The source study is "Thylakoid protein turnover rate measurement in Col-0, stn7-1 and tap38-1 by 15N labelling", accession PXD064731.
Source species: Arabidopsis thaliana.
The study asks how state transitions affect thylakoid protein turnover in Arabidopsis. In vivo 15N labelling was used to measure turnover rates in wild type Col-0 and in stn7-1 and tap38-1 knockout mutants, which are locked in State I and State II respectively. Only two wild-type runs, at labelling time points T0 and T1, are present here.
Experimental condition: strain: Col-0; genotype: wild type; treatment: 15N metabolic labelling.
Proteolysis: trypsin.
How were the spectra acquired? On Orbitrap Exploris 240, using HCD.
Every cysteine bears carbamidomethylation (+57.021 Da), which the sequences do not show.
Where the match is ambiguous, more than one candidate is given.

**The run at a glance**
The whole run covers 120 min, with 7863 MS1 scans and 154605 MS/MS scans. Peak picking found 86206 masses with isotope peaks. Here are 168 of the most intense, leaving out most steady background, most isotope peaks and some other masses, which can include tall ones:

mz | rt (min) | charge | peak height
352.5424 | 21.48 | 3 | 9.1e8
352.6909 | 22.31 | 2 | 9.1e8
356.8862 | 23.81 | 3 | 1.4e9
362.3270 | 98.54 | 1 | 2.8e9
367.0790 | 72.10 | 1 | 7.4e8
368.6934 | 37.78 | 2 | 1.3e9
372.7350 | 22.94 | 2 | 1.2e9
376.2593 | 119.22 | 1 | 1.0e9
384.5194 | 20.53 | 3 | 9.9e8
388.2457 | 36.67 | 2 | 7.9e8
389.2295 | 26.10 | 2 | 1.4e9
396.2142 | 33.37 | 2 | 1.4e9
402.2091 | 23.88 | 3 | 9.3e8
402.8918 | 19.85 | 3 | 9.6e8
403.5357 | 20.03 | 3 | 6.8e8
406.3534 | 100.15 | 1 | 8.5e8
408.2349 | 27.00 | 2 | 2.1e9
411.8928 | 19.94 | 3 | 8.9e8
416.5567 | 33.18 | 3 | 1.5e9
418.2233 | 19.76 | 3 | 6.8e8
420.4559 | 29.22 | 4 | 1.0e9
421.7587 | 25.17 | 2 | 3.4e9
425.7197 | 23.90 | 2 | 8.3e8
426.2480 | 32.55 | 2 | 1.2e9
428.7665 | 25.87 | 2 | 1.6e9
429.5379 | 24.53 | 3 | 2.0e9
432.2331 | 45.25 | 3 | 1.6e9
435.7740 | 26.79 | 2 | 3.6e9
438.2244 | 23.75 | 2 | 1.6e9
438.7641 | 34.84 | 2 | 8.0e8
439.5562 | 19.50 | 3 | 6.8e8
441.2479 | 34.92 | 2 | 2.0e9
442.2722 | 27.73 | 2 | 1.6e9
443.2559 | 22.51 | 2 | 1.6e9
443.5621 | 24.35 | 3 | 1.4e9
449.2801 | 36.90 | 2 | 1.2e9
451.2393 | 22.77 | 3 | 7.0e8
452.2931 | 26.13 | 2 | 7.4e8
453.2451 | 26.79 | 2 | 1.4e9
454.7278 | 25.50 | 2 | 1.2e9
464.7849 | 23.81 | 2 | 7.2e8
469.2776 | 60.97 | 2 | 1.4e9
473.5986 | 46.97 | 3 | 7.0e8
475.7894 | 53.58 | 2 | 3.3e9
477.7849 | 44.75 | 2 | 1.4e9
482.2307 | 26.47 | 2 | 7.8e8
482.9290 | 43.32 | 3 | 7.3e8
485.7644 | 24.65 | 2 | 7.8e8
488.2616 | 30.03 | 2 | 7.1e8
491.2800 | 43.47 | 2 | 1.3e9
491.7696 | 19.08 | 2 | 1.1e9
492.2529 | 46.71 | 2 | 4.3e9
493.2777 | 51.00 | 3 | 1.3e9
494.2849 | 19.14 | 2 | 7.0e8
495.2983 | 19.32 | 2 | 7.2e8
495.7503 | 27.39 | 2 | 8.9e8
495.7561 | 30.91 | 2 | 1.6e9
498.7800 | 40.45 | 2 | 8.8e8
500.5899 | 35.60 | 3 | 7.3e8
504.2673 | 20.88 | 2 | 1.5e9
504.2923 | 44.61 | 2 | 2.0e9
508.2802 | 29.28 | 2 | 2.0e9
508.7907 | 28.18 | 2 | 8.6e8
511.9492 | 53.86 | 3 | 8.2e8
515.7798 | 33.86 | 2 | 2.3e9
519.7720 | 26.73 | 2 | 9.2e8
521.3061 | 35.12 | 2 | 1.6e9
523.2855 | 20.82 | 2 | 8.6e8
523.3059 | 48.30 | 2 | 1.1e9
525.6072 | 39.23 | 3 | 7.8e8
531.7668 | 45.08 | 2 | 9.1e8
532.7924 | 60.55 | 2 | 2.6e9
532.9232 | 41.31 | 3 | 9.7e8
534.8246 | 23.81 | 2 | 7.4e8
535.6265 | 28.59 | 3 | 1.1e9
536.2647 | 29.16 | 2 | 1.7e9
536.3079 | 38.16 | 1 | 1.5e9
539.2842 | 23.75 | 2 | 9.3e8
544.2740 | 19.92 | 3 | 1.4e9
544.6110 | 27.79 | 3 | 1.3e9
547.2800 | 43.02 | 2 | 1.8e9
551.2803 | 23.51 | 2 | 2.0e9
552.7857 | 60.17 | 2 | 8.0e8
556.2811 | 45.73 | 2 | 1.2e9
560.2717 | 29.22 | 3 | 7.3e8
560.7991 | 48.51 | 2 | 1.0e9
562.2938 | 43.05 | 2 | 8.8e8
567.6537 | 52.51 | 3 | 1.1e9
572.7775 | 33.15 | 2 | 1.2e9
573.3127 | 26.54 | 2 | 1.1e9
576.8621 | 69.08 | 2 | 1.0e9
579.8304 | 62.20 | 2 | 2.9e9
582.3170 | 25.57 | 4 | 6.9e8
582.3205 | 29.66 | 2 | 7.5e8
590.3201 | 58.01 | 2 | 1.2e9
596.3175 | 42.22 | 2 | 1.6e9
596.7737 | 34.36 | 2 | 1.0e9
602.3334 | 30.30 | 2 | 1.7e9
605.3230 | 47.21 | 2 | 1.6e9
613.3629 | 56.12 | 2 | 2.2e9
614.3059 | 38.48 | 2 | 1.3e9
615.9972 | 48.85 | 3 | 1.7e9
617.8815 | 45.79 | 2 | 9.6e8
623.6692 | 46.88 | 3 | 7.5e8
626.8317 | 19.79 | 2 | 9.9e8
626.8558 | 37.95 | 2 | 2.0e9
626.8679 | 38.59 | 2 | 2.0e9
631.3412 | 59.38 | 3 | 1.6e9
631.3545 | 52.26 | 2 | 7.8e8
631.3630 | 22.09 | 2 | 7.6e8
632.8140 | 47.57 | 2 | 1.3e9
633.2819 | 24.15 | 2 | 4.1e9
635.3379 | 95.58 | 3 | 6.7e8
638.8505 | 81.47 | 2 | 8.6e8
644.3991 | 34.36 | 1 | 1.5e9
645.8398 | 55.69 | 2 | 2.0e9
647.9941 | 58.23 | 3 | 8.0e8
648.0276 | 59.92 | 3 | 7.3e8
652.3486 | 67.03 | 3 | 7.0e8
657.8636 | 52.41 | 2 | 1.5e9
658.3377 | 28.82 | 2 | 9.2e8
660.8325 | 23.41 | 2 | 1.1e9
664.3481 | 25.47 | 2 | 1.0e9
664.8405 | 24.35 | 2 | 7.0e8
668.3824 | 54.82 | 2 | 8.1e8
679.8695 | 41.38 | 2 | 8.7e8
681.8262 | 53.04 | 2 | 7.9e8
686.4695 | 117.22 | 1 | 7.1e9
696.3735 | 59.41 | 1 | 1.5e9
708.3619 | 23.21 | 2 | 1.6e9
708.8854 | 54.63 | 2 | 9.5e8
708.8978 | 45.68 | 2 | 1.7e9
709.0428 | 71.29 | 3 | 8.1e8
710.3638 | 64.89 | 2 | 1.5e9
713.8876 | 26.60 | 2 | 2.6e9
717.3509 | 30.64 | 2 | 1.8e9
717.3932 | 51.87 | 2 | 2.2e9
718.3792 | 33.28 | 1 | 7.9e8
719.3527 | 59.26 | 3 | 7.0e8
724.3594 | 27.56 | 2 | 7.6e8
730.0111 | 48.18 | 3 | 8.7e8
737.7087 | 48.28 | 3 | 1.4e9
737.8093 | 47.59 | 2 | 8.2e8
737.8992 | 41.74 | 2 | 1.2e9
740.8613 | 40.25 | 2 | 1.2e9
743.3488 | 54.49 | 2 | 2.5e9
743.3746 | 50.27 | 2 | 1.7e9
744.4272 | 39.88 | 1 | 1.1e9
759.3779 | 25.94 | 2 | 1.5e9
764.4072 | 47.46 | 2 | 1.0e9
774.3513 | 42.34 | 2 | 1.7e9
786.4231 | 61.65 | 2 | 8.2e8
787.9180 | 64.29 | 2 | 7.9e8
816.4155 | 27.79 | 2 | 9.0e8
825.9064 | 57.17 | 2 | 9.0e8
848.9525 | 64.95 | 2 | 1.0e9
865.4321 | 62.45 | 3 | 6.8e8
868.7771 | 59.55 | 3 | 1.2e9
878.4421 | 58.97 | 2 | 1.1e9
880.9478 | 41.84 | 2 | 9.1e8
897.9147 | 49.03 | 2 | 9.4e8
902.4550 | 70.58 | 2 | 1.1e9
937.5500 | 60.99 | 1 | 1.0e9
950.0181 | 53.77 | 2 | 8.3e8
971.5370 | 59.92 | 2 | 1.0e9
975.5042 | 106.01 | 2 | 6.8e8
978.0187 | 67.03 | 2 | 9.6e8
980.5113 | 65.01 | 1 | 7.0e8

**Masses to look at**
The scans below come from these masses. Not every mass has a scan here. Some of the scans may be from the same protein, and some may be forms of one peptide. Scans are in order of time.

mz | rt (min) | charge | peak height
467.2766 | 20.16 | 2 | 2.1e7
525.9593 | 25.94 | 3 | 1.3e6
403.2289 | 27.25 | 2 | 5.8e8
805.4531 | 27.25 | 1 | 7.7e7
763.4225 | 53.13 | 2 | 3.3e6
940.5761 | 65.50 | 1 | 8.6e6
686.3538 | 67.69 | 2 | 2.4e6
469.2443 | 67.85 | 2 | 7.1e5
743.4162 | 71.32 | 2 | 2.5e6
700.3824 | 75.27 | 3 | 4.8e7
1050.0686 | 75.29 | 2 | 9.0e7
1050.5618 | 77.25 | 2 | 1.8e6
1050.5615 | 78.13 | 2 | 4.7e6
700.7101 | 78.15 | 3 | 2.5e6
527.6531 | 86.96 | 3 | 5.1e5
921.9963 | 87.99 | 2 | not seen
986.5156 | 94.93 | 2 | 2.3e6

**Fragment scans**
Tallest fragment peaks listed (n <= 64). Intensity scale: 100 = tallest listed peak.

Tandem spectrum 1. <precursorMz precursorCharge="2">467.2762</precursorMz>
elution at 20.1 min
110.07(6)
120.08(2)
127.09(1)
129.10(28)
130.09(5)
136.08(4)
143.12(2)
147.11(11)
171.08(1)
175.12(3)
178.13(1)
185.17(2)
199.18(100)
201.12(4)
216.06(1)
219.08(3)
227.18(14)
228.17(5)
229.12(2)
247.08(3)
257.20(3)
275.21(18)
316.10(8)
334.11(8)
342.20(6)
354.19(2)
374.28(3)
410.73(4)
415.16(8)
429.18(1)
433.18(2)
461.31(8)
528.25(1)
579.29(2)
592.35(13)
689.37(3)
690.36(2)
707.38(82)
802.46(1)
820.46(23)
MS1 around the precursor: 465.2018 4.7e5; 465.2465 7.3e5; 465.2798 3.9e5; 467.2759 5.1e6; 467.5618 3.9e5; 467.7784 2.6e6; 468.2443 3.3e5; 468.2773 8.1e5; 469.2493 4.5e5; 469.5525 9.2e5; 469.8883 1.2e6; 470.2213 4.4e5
Peak assignments:
mz,ion
147.11,y1+ +K
275.21,y2+ +K
374.28,y3+ +V
461.31,y4+ +S
592.35,y5+ +M
707.38,y6+ +D
354.19,y6++
820.46,y7+ +I
410.73,y7++
227.18,b2+ +LI
342.20,b3+ +D
129.10,y1-H2O+
130.09,y1-NH3+
257.20,y2-H2O+
689.37,y6-H2O+
802.46,y7-H2O+
199.18,a2+
201.12,internal ID-CO
219.08,internal MS
228.17,internal VK
229.12,internal ID
247.08,internal DM
316.10,internal DMS-H2O
334.11,internal DMS
433.18,internal DMSV
Likeliest peptide: LIDMSVKK
Certainty: near certain, 99%

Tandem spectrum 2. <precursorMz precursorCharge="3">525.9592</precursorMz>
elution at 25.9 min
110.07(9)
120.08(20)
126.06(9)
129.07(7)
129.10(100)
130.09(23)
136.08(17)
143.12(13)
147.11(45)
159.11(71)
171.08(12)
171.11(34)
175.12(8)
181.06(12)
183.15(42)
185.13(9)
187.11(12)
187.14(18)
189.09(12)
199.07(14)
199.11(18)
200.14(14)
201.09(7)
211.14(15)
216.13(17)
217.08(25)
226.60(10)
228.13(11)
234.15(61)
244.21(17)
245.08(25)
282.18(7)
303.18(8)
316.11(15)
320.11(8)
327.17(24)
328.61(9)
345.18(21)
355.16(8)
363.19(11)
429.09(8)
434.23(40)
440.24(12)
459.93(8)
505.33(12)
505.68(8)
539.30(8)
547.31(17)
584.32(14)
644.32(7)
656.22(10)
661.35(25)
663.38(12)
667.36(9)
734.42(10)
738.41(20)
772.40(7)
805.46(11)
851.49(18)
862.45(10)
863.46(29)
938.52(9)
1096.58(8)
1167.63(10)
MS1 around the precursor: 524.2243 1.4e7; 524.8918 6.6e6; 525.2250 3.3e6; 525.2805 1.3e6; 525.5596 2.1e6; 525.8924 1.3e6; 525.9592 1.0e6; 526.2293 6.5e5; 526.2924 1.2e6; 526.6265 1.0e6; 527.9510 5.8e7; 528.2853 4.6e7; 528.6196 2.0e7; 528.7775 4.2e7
Peak assignments:
mz,ion
175.12,y1+ +R
303.18,y3+ +GA
440.24,y4+ +H
539.30,y5+ +V
667.36,y6+ +Q
738.41,y7+ +A
851.49,y8+ +I
938.52,y9+ +S
1096.58,y11+ +SA
1167.63,y12+ +A
584.32,y12++
459.93,y14+++ +PI
199.11,b2+ +PT
171.11,a2+
110.07,imm(H)
Likeliest peptide: PTPIASASIAQVHGAR
Certainty: near certain, 99%

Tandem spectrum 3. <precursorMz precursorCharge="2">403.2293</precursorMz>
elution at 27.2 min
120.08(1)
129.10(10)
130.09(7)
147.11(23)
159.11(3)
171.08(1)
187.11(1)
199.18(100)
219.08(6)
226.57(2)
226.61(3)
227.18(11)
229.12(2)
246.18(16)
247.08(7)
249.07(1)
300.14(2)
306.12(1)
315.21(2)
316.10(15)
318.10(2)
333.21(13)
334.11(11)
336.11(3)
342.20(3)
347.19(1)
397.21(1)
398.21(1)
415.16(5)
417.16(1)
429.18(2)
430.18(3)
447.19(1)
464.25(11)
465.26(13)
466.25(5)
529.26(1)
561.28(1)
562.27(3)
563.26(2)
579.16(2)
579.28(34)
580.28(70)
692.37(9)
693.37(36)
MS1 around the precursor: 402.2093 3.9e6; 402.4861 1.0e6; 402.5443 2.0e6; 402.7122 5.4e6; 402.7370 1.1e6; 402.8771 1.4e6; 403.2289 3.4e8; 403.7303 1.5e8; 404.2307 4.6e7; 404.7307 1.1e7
Against scan 1, this peptide measures about 128.09 Da lighter. Shared peaks include scan 1's b2+, b3+ and y1+. Shifted by that mass: that scan's y3+ to 246.18 (y2+ here), y4+ to 333.21 (y3+ here), y5+ to 464.25 (y4+ here), y6+ to 579.28 (y5+ here), y7+ to 692.37 (y6+ here).
Peak assignments:
mz,ion
147.11,y1+ +K
246.18,y2+ +V
333.21,y3+ +S
464.25,y4+ +M
579.28,y5+ +D
692.37,y6+ +I
227.18,b2+ +LI
342.20,b3+ +D
129.10,y1-H2O+
130.09,y1-NH3+
315.21,y3-H2O+
561.28,y5-H2O+
199.18,a2+
159.11,internal SV-CO
187.11,internal SV
219.08,internal MS
229.12,internal ID
247.08,internal DM
316.10,internal DMS-H2O
334.11,internal DMS
447.19,internal IDMS
Likeliest peptide: LIDMSVK
Certainty: near certain, 99%

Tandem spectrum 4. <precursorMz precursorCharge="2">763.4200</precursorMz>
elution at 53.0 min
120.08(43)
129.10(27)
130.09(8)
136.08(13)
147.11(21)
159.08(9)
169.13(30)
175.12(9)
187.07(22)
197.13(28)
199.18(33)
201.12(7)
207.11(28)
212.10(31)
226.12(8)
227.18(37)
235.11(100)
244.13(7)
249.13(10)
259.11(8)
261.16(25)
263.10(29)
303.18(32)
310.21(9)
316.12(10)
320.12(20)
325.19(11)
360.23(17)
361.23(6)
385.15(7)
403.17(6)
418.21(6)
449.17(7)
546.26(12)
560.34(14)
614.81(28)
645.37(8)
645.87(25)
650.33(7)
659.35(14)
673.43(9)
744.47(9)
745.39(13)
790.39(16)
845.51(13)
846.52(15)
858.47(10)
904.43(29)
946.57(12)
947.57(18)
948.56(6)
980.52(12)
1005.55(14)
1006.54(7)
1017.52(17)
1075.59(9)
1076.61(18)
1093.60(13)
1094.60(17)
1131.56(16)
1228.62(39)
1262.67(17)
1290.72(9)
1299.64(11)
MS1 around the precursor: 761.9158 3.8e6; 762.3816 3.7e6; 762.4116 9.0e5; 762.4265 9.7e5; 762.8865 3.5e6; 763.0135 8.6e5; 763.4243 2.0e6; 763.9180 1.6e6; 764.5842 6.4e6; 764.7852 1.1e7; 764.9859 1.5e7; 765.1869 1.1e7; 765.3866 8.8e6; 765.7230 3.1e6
Peak assignments:
mz,ion
175.12,y1+ +R
303.18,y2+ +Q
418.21,y3+ +D
546.26,y4+ +Q
659.35,y5+ +L
790.39,y6+ +M
904.43,y7+ +N
1017.52,y8+ +L
1131.56,y9+ +N
1228.62,y10+ +P
614.81,y10++
1299.64,y11+ +A
650.33,y11++
227.18,b2+ +LL
199.18,a2+
325.19,internal PNL
Likeliest peptide: LLAPNLNMLQDQR
Certainty: near certain, 99%
Probably mixed in: DFGEETTALSIVNK, charge 2, m/z 762.38; its peaks: y1+ 147.11, y2+ 261.16, b2+ 263.10, b3+ 320.12, b4+ 449.17, y5+ 560.34, y6+ 673.43, y7+ 744.47, y8+ 845.51, y9+ 946.57

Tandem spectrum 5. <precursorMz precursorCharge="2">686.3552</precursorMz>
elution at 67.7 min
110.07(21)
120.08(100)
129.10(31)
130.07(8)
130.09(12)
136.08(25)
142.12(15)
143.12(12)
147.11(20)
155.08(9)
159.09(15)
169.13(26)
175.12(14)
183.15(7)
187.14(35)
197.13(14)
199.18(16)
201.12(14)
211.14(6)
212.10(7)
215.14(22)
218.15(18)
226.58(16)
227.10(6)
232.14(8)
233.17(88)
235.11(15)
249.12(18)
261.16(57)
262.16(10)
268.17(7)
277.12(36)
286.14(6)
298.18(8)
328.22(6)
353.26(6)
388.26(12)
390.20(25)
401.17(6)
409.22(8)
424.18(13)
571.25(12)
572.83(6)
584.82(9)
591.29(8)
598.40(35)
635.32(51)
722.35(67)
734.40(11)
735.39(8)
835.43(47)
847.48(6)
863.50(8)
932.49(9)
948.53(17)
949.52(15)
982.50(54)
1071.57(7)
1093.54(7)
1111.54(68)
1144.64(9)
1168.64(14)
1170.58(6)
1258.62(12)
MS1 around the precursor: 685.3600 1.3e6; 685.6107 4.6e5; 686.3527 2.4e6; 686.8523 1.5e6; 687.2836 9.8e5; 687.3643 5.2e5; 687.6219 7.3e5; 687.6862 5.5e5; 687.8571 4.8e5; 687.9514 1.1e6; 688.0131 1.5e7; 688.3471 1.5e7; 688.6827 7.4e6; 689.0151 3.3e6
Peak assignments:
mz,ion
175.12,y1+ +R
409.22,y3+ +FS
635.32,y5+ +PE
722.35,y6+ +S
835.43,y7+ +L
982.50,y8+ +F
1111.54,y9+ +E
1258.62,y10+ +F
261.16,b2+ +IF
390.20,b3+ +E
1093.54,y9-H2O+
233.17,a2+
201.12,internal LS
227.10,internal PE
235.11,internal FS
249.12,internal FE-CO
277.12,internal FE
298.18,internal LSP
424.18,internal FEF
120.08,imm(F)
Likeliest peptide: IFEFLSPEFSR
Certainty: near certain, 99%

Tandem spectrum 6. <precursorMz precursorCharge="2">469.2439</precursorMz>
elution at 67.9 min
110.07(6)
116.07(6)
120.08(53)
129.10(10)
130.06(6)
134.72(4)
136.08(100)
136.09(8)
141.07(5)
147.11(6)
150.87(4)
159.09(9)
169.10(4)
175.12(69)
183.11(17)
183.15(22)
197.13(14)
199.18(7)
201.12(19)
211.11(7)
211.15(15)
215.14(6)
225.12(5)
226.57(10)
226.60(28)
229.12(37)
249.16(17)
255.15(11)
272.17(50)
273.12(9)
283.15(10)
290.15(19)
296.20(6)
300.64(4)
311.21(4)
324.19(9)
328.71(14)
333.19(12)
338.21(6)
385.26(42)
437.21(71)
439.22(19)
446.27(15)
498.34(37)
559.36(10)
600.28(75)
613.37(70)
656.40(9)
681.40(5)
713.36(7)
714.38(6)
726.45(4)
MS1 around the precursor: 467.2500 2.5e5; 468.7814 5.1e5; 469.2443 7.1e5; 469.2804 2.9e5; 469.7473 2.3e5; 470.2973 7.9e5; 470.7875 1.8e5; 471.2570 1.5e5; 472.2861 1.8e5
Peak assignments:
mz,ion
175.12,y1+ +R
290.15,y2+ +D
437.21,y3+ +F
600.28,y4+ +Y
300.64,y4++
713.36,y5+ +L
225.12,b2+ +[-17.0265]-QL
338.21,b3+ +L
273.12,y2-NH3+
197.13,a2+
120.08,imm(F)
136.08,imm(Y)
Likeliest peptide: [-17.0265]-QLLYFDR
Certainty: very likely, 95%

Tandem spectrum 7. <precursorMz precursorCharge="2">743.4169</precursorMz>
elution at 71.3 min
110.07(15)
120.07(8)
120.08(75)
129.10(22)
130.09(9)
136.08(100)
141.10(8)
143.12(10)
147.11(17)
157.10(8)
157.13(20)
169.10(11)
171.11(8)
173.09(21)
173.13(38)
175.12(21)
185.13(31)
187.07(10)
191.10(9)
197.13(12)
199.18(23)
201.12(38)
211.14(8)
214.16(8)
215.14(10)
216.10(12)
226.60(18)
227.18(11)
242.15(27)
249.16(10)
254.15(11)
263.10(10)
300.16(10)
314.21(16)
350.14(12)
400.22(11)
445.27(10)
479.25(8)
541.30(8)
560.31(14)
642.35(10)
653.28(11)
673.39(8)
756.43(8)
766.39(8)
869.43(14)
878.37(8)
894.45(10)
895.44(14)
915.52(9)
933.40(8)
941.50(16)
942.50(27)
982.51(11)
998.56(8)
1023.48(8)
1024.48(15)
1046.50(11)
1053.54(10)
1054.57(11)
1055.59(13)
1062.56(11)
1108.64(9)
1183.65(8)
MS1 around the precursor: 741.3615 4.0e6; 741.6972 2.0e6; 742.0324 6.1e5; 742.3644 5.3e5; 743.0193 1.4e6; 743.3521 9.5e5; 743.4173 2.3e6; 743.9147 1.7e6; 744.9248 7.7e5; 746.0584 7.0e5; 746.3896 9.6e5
Peak assignments:
mz,ion
120.07,y1+ +T
191.10,y2+ +A
185.13,b2+ +IA
400.22,b4+ +SQ
642.35,b6+ +LE
941.50,b9+ +LGE
1054.57,b10+ +I
173.09,y2-H2O+
254.15,b3-H2O+
157.13,a2+
Likeliest peptide: IASQLELGEIQLAT
Certainty: very likely, 90%

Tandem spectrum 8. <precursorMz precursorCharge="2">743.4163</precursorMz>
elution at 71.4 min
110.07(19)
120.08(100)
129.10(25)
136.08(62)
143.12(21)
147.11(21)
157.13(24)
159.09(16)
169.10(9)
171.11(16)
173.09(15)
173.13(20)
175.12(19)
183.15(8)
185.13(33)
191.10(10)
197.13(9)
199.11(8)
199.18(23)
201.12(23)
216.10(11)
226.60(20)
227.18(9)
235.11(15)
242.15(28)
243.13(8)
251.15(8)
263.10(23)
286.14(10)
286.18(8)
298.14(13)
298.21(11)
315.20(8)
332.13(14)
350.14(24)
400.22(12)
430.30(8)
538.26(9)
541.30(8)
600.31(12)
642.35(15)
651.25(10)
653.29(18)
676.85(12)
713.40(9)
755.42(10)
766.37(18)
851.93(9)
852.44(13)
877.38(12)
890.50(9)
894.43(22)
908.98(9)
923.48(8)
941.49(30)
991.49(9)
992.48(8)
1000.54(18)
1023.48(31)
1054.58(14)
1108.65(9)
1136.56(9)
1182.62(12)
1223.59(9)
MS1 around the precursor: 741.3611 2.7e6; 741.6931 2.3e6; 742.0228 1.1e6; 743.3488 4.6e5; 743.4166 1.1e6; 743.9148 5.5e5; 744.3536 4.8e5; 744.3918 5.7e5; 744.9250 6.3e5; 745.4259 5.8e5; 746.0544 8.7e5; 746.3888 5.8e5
The same precursor as scan 7 and at about the same time. Recurring here: that scan's b2+, b4+, b6+, b9+, b10+ and y2+.
Peak assignments:
mz,ion
191.10,y2+ +AT
185.13,b2+ +IA
400.22,b4+ +SQ
642.35,b6+ +LE
755.42,b7+ +L
941.49,b9+ +GE
1054.58,b10+ +I
173.09,y2-H2O+
286.18,y3-H2O+
923.48,b9-H2O+
157.13,a2+
Likeliest peptide: IASQLELGEIQLAT
Certainty: near certain, 99%

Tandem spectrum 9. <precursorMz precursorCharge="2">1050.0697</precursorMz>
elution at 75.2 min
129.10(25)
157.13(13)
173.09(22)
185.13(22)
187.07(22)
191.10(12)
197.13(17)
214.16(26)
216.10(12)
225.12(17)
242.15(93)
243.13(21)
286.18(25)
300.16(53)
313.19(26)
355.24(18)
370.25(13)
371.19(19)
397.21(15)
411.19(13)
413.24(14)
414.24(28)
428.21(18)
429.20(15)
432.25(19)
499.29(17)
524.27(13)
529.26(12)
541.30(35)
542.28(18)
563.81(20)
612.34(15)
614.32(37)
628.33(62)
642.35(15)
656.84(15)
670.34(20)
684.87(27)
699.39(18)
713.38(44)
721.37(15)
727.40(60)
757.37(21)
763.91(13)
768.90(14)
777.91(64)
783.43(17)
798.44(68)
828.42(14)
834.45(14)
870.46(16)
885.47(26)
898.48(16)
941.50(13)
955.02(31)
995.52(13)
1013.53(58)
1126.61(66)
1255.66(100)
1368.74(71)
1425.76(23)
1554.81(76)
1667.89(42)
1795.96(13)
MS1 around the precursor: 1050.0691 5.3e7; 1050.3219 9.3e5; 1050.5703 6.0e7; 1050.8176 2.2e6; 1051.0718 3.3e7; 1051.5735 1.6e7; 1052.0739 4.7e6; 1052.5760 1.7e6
Against scan 7, the neutral mass is about 613.31 Da heavier. Recurring here: that scan's y2+. Moved by the same mass: scan 7's b2+ to 798.44 (b7+ here), b4+ to 1013.53 (b9+ here), b6+ to 1255.66 (b11+ here), b9+ to 1554.81 (b14+ here), b10+ to 1667.89 (b15+ here).
Peak assignments:
mz,ion
191.10,y2+ +AT
432.25,y4+ +QL
370.25,b3+ +KQL
499.29,b4+ +E
614.32,b5+ +D
727.40,b6+ +I
798.44,b7+ +A
885.47,b8+ +S
1013.53,b9+ +Q
1126.61,b10+ +L
563.81,b10++
1255.66,b11+ +E
628.33,b11++
1368.74,b12+ +L
684.87,b12++
1425.76,b13+ +G
713.38,b13++
1554.81,b14+ +E
777.91,b14++
1667.89,b15+ +I
834.45,b15++
1795.96,b16+ +Q
898.48,b16++
955.02,b17++ +L
173.09,y2-H2O+
286.18,y3-H2O+
414.24,y4-H2O+
995.52,b9-H2O+
768.90,b14-H2O++
157.13,internal IA-CO
185.13,internal IA
187.07,internal GE
214.16,internal QL-CO
216.10,internal SQ
225.12,internal LE-H2O
242.15,internal QL
243.13,internal LE
300.16,internal DIA
313.19,internal QLA
355.24,internal IQL
371.19,internal QLE
413.24,internal LELG
428.21,internal GEIQ
429.20,internal EDIA
Likeliest peptide: KQLEDIASQLELGEIQLAT
Certainty: near certain, 99%

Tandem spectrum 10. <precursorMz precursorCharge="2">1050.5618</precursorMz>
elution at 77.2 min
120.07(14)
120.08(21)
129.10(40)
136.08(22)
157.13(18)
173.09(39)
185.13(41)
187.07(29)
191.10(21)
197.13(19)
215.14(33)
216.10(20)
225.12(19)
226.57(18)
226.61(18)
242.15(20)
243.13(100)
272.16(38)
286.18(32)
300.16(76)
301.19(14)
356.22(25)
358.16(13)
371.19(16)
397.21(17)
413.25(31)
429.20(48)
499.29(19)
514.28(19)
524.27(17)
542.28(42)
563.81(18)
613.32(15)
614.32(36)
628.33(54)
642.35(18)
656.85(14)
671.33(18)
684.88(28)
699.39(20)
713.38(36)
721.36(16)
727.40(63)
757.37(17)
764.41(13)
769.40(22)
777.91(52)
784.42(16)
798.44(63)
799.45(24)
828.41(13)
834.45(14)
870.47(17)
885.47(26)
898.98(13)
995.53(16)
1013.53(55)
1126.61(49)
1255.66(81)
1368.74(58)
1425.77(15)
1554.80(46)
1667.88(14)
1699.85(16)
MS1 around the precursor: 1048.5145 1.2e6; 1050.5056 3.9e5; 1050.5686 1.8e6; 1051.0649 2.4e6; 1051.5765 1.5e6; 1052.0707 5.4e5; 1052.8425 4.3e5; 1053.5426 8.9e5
Compared with scan 9, this peptide measures about 0.98 Da heavier. Shared peaks include scan 9's b12++, b13+, b13++, b14+, b14++, b15+, b15++ and y2+. Moved by the same mass, divided by the ion's charge: that scan's b16++ to 898.98.
Peak assignments:
mz,ion
120.07,y1+ +T
191.10,y2+ +A
499.29,b4+
614.32,b5+ +D
727.40,b6+ +I
798.44,b7+ +A
885.47,b8+ +S
1013.53,b9+ +Q
1126.61,b10+ +L
563.81,b10++
1255.66,b11+ +E
628.33,b11++
1368.74,b12+ +L
684.88,b12++
1425.77,b13+ +G
713.38,b13++
1554.80,b14+ +E
777.91,b14++
1667.88,b15+ +I
834.45,b15++
898.98,b16++ +Q[+0.9840]
173.09,y2-H2O+
286.18,y3-H2O+
995.53,b9-H2O+
769.40,b14-NH3++
157.13,internal IA-CO
185.13,internal IA
187.07,internal GE
215.14,internal LE-CO
216.10,internal SQ
225.12,internal LE-H2O
242.15,internal QL
243.13,internal LE
272.16,internal IAS
300.16,internal DIA
356.22,internal LEL
358.16,internal LED
371.19,internal QLE
429.20,internal EDIA
Likeliest peptide: KQLEDIASQLELGEIQ[+0.9840]LAT
Certainty: very likely, 90%
Runners-up: KQLEDIASQLELGEIQLAT isolated at M+1 (long shot, 10%)
A deamidated peptide is hard to tell from a heavier isotope of the unmodified one.

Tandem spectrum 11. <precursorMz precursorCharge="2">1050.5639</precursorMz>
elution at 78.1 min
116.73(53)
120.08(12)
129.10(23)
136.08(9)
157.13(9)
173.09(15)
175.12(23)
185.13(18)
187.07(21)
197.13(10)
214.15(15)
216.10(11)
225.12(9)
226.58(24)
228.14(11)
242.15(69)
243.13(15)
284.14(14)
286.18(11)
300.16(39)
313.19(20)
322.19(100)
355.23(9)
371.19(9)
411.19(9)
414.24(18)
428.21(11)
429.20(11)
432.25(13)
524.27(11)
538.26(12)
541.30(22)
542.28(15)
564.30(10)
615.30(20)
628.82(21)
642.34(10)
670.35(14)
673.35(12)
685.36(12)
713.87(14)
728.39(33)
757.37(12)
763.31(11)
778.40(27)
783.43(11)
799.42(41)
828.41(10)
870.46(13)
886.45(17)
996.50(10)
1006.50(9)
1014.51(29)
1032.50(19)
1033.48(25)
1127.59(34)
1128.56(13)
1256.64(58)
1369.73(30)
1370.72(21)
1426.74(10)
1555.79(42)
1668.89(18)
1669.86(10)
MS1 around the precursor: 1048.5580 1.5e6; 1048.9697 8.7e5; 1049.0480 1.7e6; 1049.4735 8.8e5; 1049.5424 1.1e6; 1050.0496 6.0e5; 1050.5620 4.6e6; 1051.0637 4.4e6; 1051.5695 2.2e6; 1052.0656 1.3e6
Relative to scan 9, the neutral mass is about 0.99 Da heavier. The peaks in common include that scan's y4+. Shifted by that mass: that scan's b5+ to 615.30, b6+ to 728.39, b7+ to 799.42, b8+ to 886.45, b9+ to 1014.51.
Peak assignments:
mz,ion
432.25,y4+
615.30,b5+
728.39,b6+ +I
799.42,b7+ +A
886.45,b8+ +S
1014.51,b9+ +Q
1127.59,b10+ +L
564.30,b10++
1256.64,b11+ +E
628.82,b11++
1369.73,b12+ +L
685.36,b12++
1426.74,b13+ +G
713.87,b13++
1555.79,b14+ +E
778.40,b14++
1668.89,b15+ +I
173.09,y2-H2O+
286.18,y3-H2O+
414.24,y4-H2O+
996.50,b9-H2O+
300.16,internal DIA
313.19,internal QLA
355.23,internal IQL
371.19,internal QLE
428.21,internal GEIQ
429.20,internal EDIA
Likeliest peptide: KQ[+0.9840]LEDIASQLELGEIQLAT
Certainty: very likely, 95%

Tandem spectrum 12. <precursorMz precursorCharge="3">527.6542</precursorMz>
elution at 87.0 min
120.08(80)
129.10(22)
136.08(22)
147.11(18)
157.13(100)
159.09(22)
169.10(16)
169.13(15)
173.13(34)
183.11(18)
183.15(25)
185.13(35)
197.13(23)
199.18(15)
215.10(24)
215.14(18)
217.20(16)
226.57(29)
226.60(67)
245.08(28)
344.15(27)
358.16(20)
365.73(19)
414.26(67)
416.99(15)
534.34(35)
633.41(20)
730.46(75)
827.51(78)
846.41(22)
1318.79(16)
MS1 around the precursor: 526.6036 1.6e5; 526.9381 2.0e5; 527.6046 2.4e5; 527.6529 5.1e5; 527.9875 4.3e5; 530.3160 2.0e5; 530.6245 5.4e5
Peak assignments:
mz,ion
534.34,y4+
633.41,y5+ +V
730.46,y6+ +P
365.73,y6++
827.51,y7+ +P
414.26,y7++
185.13,b2+ +AI
157.13,a2+
169.13,internal PV-CO
197.13,internal PV
215.10,internal VD
245.08,internal DE
344.15,internal VDE
358.16,internal DEI
120.08,imm(F)
Likeliest peptide: AIVDEILPPVFLVR
Certainty: very likely, 90%

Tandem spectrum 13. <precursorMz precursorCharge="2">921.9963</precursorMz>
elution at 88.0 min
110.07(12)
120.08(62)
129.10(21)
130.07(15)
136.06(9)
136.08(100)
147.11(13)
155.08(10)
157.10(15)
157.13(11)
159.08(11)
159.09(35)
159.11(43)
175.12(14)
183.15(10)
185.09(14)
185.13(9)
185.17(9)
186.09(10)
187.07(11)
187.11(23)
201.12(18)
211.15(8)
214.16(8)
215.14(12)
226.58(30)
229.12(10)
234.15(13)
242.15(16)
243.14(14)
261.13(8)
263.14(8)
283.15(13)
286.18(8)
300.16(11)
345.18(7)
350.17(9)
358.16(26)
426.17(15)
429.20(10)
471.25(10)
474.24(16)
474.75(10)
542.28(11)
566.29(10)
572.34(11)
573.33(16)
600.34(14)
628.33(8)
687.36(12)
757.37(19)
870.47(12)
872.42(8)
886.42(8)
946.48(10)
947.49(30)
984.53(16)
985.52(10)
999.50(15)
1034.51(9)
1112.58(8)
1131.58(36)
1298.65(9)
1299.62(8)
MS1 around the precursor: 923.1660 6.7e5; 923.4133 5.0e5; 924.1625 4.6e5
Against scan 9, this peptide measures about 256.15 Da lighter. Moved by the same mass: that scan's b6+ to 471.25 (b4+ here), b7+ to 542.28 (b5+ here), b9+ to 757.37 (b7+ here), b10+ to 870.47 (b8+ here), b11+ to 999.50 (b9+ here).
Peak assignments:
mz,ion
243.14,b2+ +LE
358.16,b3+ +D
471.25,b4+ +I
542.28,b5+ +A
757.37,b7+ +SQ
870.47,b8+ +L
999.50,b9+ +E
1112.58,b10+ +L
1298.65,b12+ +GE
286.18,y3-H2O+
215.14,a2+
Likeliest peptide: LEDIASQLELGEIQLAT
Certainty: very likely, 90%

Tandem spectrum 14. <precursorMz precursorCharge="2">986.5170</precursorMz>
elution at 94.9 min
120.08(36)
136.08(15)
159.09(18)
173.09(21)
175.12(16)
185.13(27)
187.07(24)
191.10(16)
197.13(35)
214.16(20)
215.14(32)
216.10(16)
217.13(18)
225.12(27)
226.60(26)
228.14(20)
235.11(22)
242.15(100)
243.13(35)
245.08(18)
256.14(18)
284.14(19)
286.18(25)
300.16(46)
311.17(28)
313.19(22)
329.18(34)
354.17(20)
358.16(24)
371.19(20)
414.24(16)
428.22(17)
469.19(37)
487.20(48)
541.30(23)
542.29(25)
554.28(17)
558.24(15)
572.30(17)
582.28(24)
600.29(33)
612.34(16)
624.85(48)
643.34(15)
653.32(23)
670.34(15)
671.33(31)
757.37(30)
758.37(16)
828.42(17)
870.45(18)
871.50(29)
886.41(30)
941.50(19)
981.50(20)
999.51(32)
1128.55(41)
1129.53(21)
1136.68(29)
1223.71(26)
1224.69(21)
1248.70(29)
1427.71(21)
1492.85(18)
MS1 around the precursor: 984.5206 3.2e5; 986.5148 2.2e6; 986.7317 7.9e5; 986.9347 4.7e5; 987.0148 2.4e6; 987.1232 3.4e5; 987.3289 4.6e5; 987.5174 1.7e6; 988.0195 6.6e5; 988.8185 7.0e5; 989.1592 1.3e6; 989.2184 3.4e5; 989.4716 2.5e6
Compared with scan 11, this peptide measures about 128.09 Da lighter. Shifted by that mass: that scan's b5+ to 487.20 (b4+ here), b6+ to 600.29 (b5+ here), b7+ to 671.33 (b6+ here), b8+ to 758.37 (b7+ here), b9+ to 886.41 (b8+ here).
Peak assignments:
mz,ion
191.10,y2+ +AT
243.13,b2+ +Q[+0.9840]L
487.20,b4+ +ED
600.29,b5+ +I
671.33,b6+ +A
758.37,b7+ +S
886.41,b8+ +Q
999.51,b9+ +L
1128.55,b10+ +E
1427.71,b13+ +LGE
173.09,y2-H2O+
286.18,y3-H2O+
414.24,y4-H2O+
225.12,b2-H2O+
354.17,b3-H2O+
469.19,b4-H2O+
582.28,b5-H2O+
653.32,b6-H2O+
981.50,b9-H2O+
215.14,a2+
572.30,a5+
300.16,internal DIA
311.17,internal SQL-H2O
313.19,internal QLA
329.18,internal SQL
358.16,internal LED
371.19,internal QLE
428.22,internal GEIQ
Likeliest peptide: Q[+0.9840]LEDIASQLELGEIQLAT
Certainty: near certain, 99%

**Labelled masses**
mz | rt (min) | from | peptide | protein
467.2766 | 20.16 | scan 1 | LIDMSVKK | ATPD
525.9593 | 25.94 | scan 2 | PTPIASASIAQVHGAR | At5g05200
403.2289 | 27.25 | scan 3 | LIDMSVK | ATPD
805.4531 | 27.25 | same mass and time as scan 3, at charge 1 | LIDMSVK | ATPD
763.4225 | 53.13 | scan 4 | LLAPNLNMLQDQR | At5g05200
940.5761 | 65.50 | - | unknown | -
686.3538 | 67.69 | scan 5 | IFEFLSPEFSR | At5g05200
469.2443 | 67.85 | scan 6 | [-17.0265]-QLLYFDR | At5g05200
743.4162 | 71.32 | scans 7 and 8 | IASQLELGEIQLAT | ATPD
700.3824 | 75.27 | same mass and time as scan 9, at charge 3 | KQLEDIASQLELGEIQLAT | ATPD
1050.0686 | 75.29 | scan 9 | KQLEDIASQLELGEIQLAT | ATPD
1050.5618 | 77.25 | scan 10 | KQLEDIASQLELGEIQ[+0.9840]LAT | ATPD
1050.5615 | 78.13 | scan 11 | KQ[+0.9840]LEDIASQLELGEIQLAT | ATPD
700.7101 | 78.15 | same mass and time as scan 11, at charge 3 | KQ[+0.9840]LEDIASQLELGEIQLAT | ATPD
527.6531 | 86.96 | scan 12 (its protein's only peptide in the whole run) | AIVDEILPPVFLVR | MRF1 (rests on one peptide)
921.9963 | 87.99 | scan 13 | LEDIASQLELGEIQLAT | ATPD
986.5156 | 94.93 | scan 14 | Q[+0.9840]LEDIASQLELGEIQLAT | ATPD

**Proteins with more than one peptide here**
- Scans 1, 3, 7, 8, 9, 10, 11, 13 and 14: 6 peptides of ATP synthase subunit delta, chloroplastic (ATPD, Q9SSS9). These scans cover residues 209-234 of its 234 residues.
- Scans 2, 4, 5 and 6: 4 peptides of Uncharacterized aarF domain-containing protein kinase At5g05200, chloroplastic (At5g05200, Q9ASX5). These scans cover residues 198-213, 247-257, 501-507 and 511-523 of its 540 residues.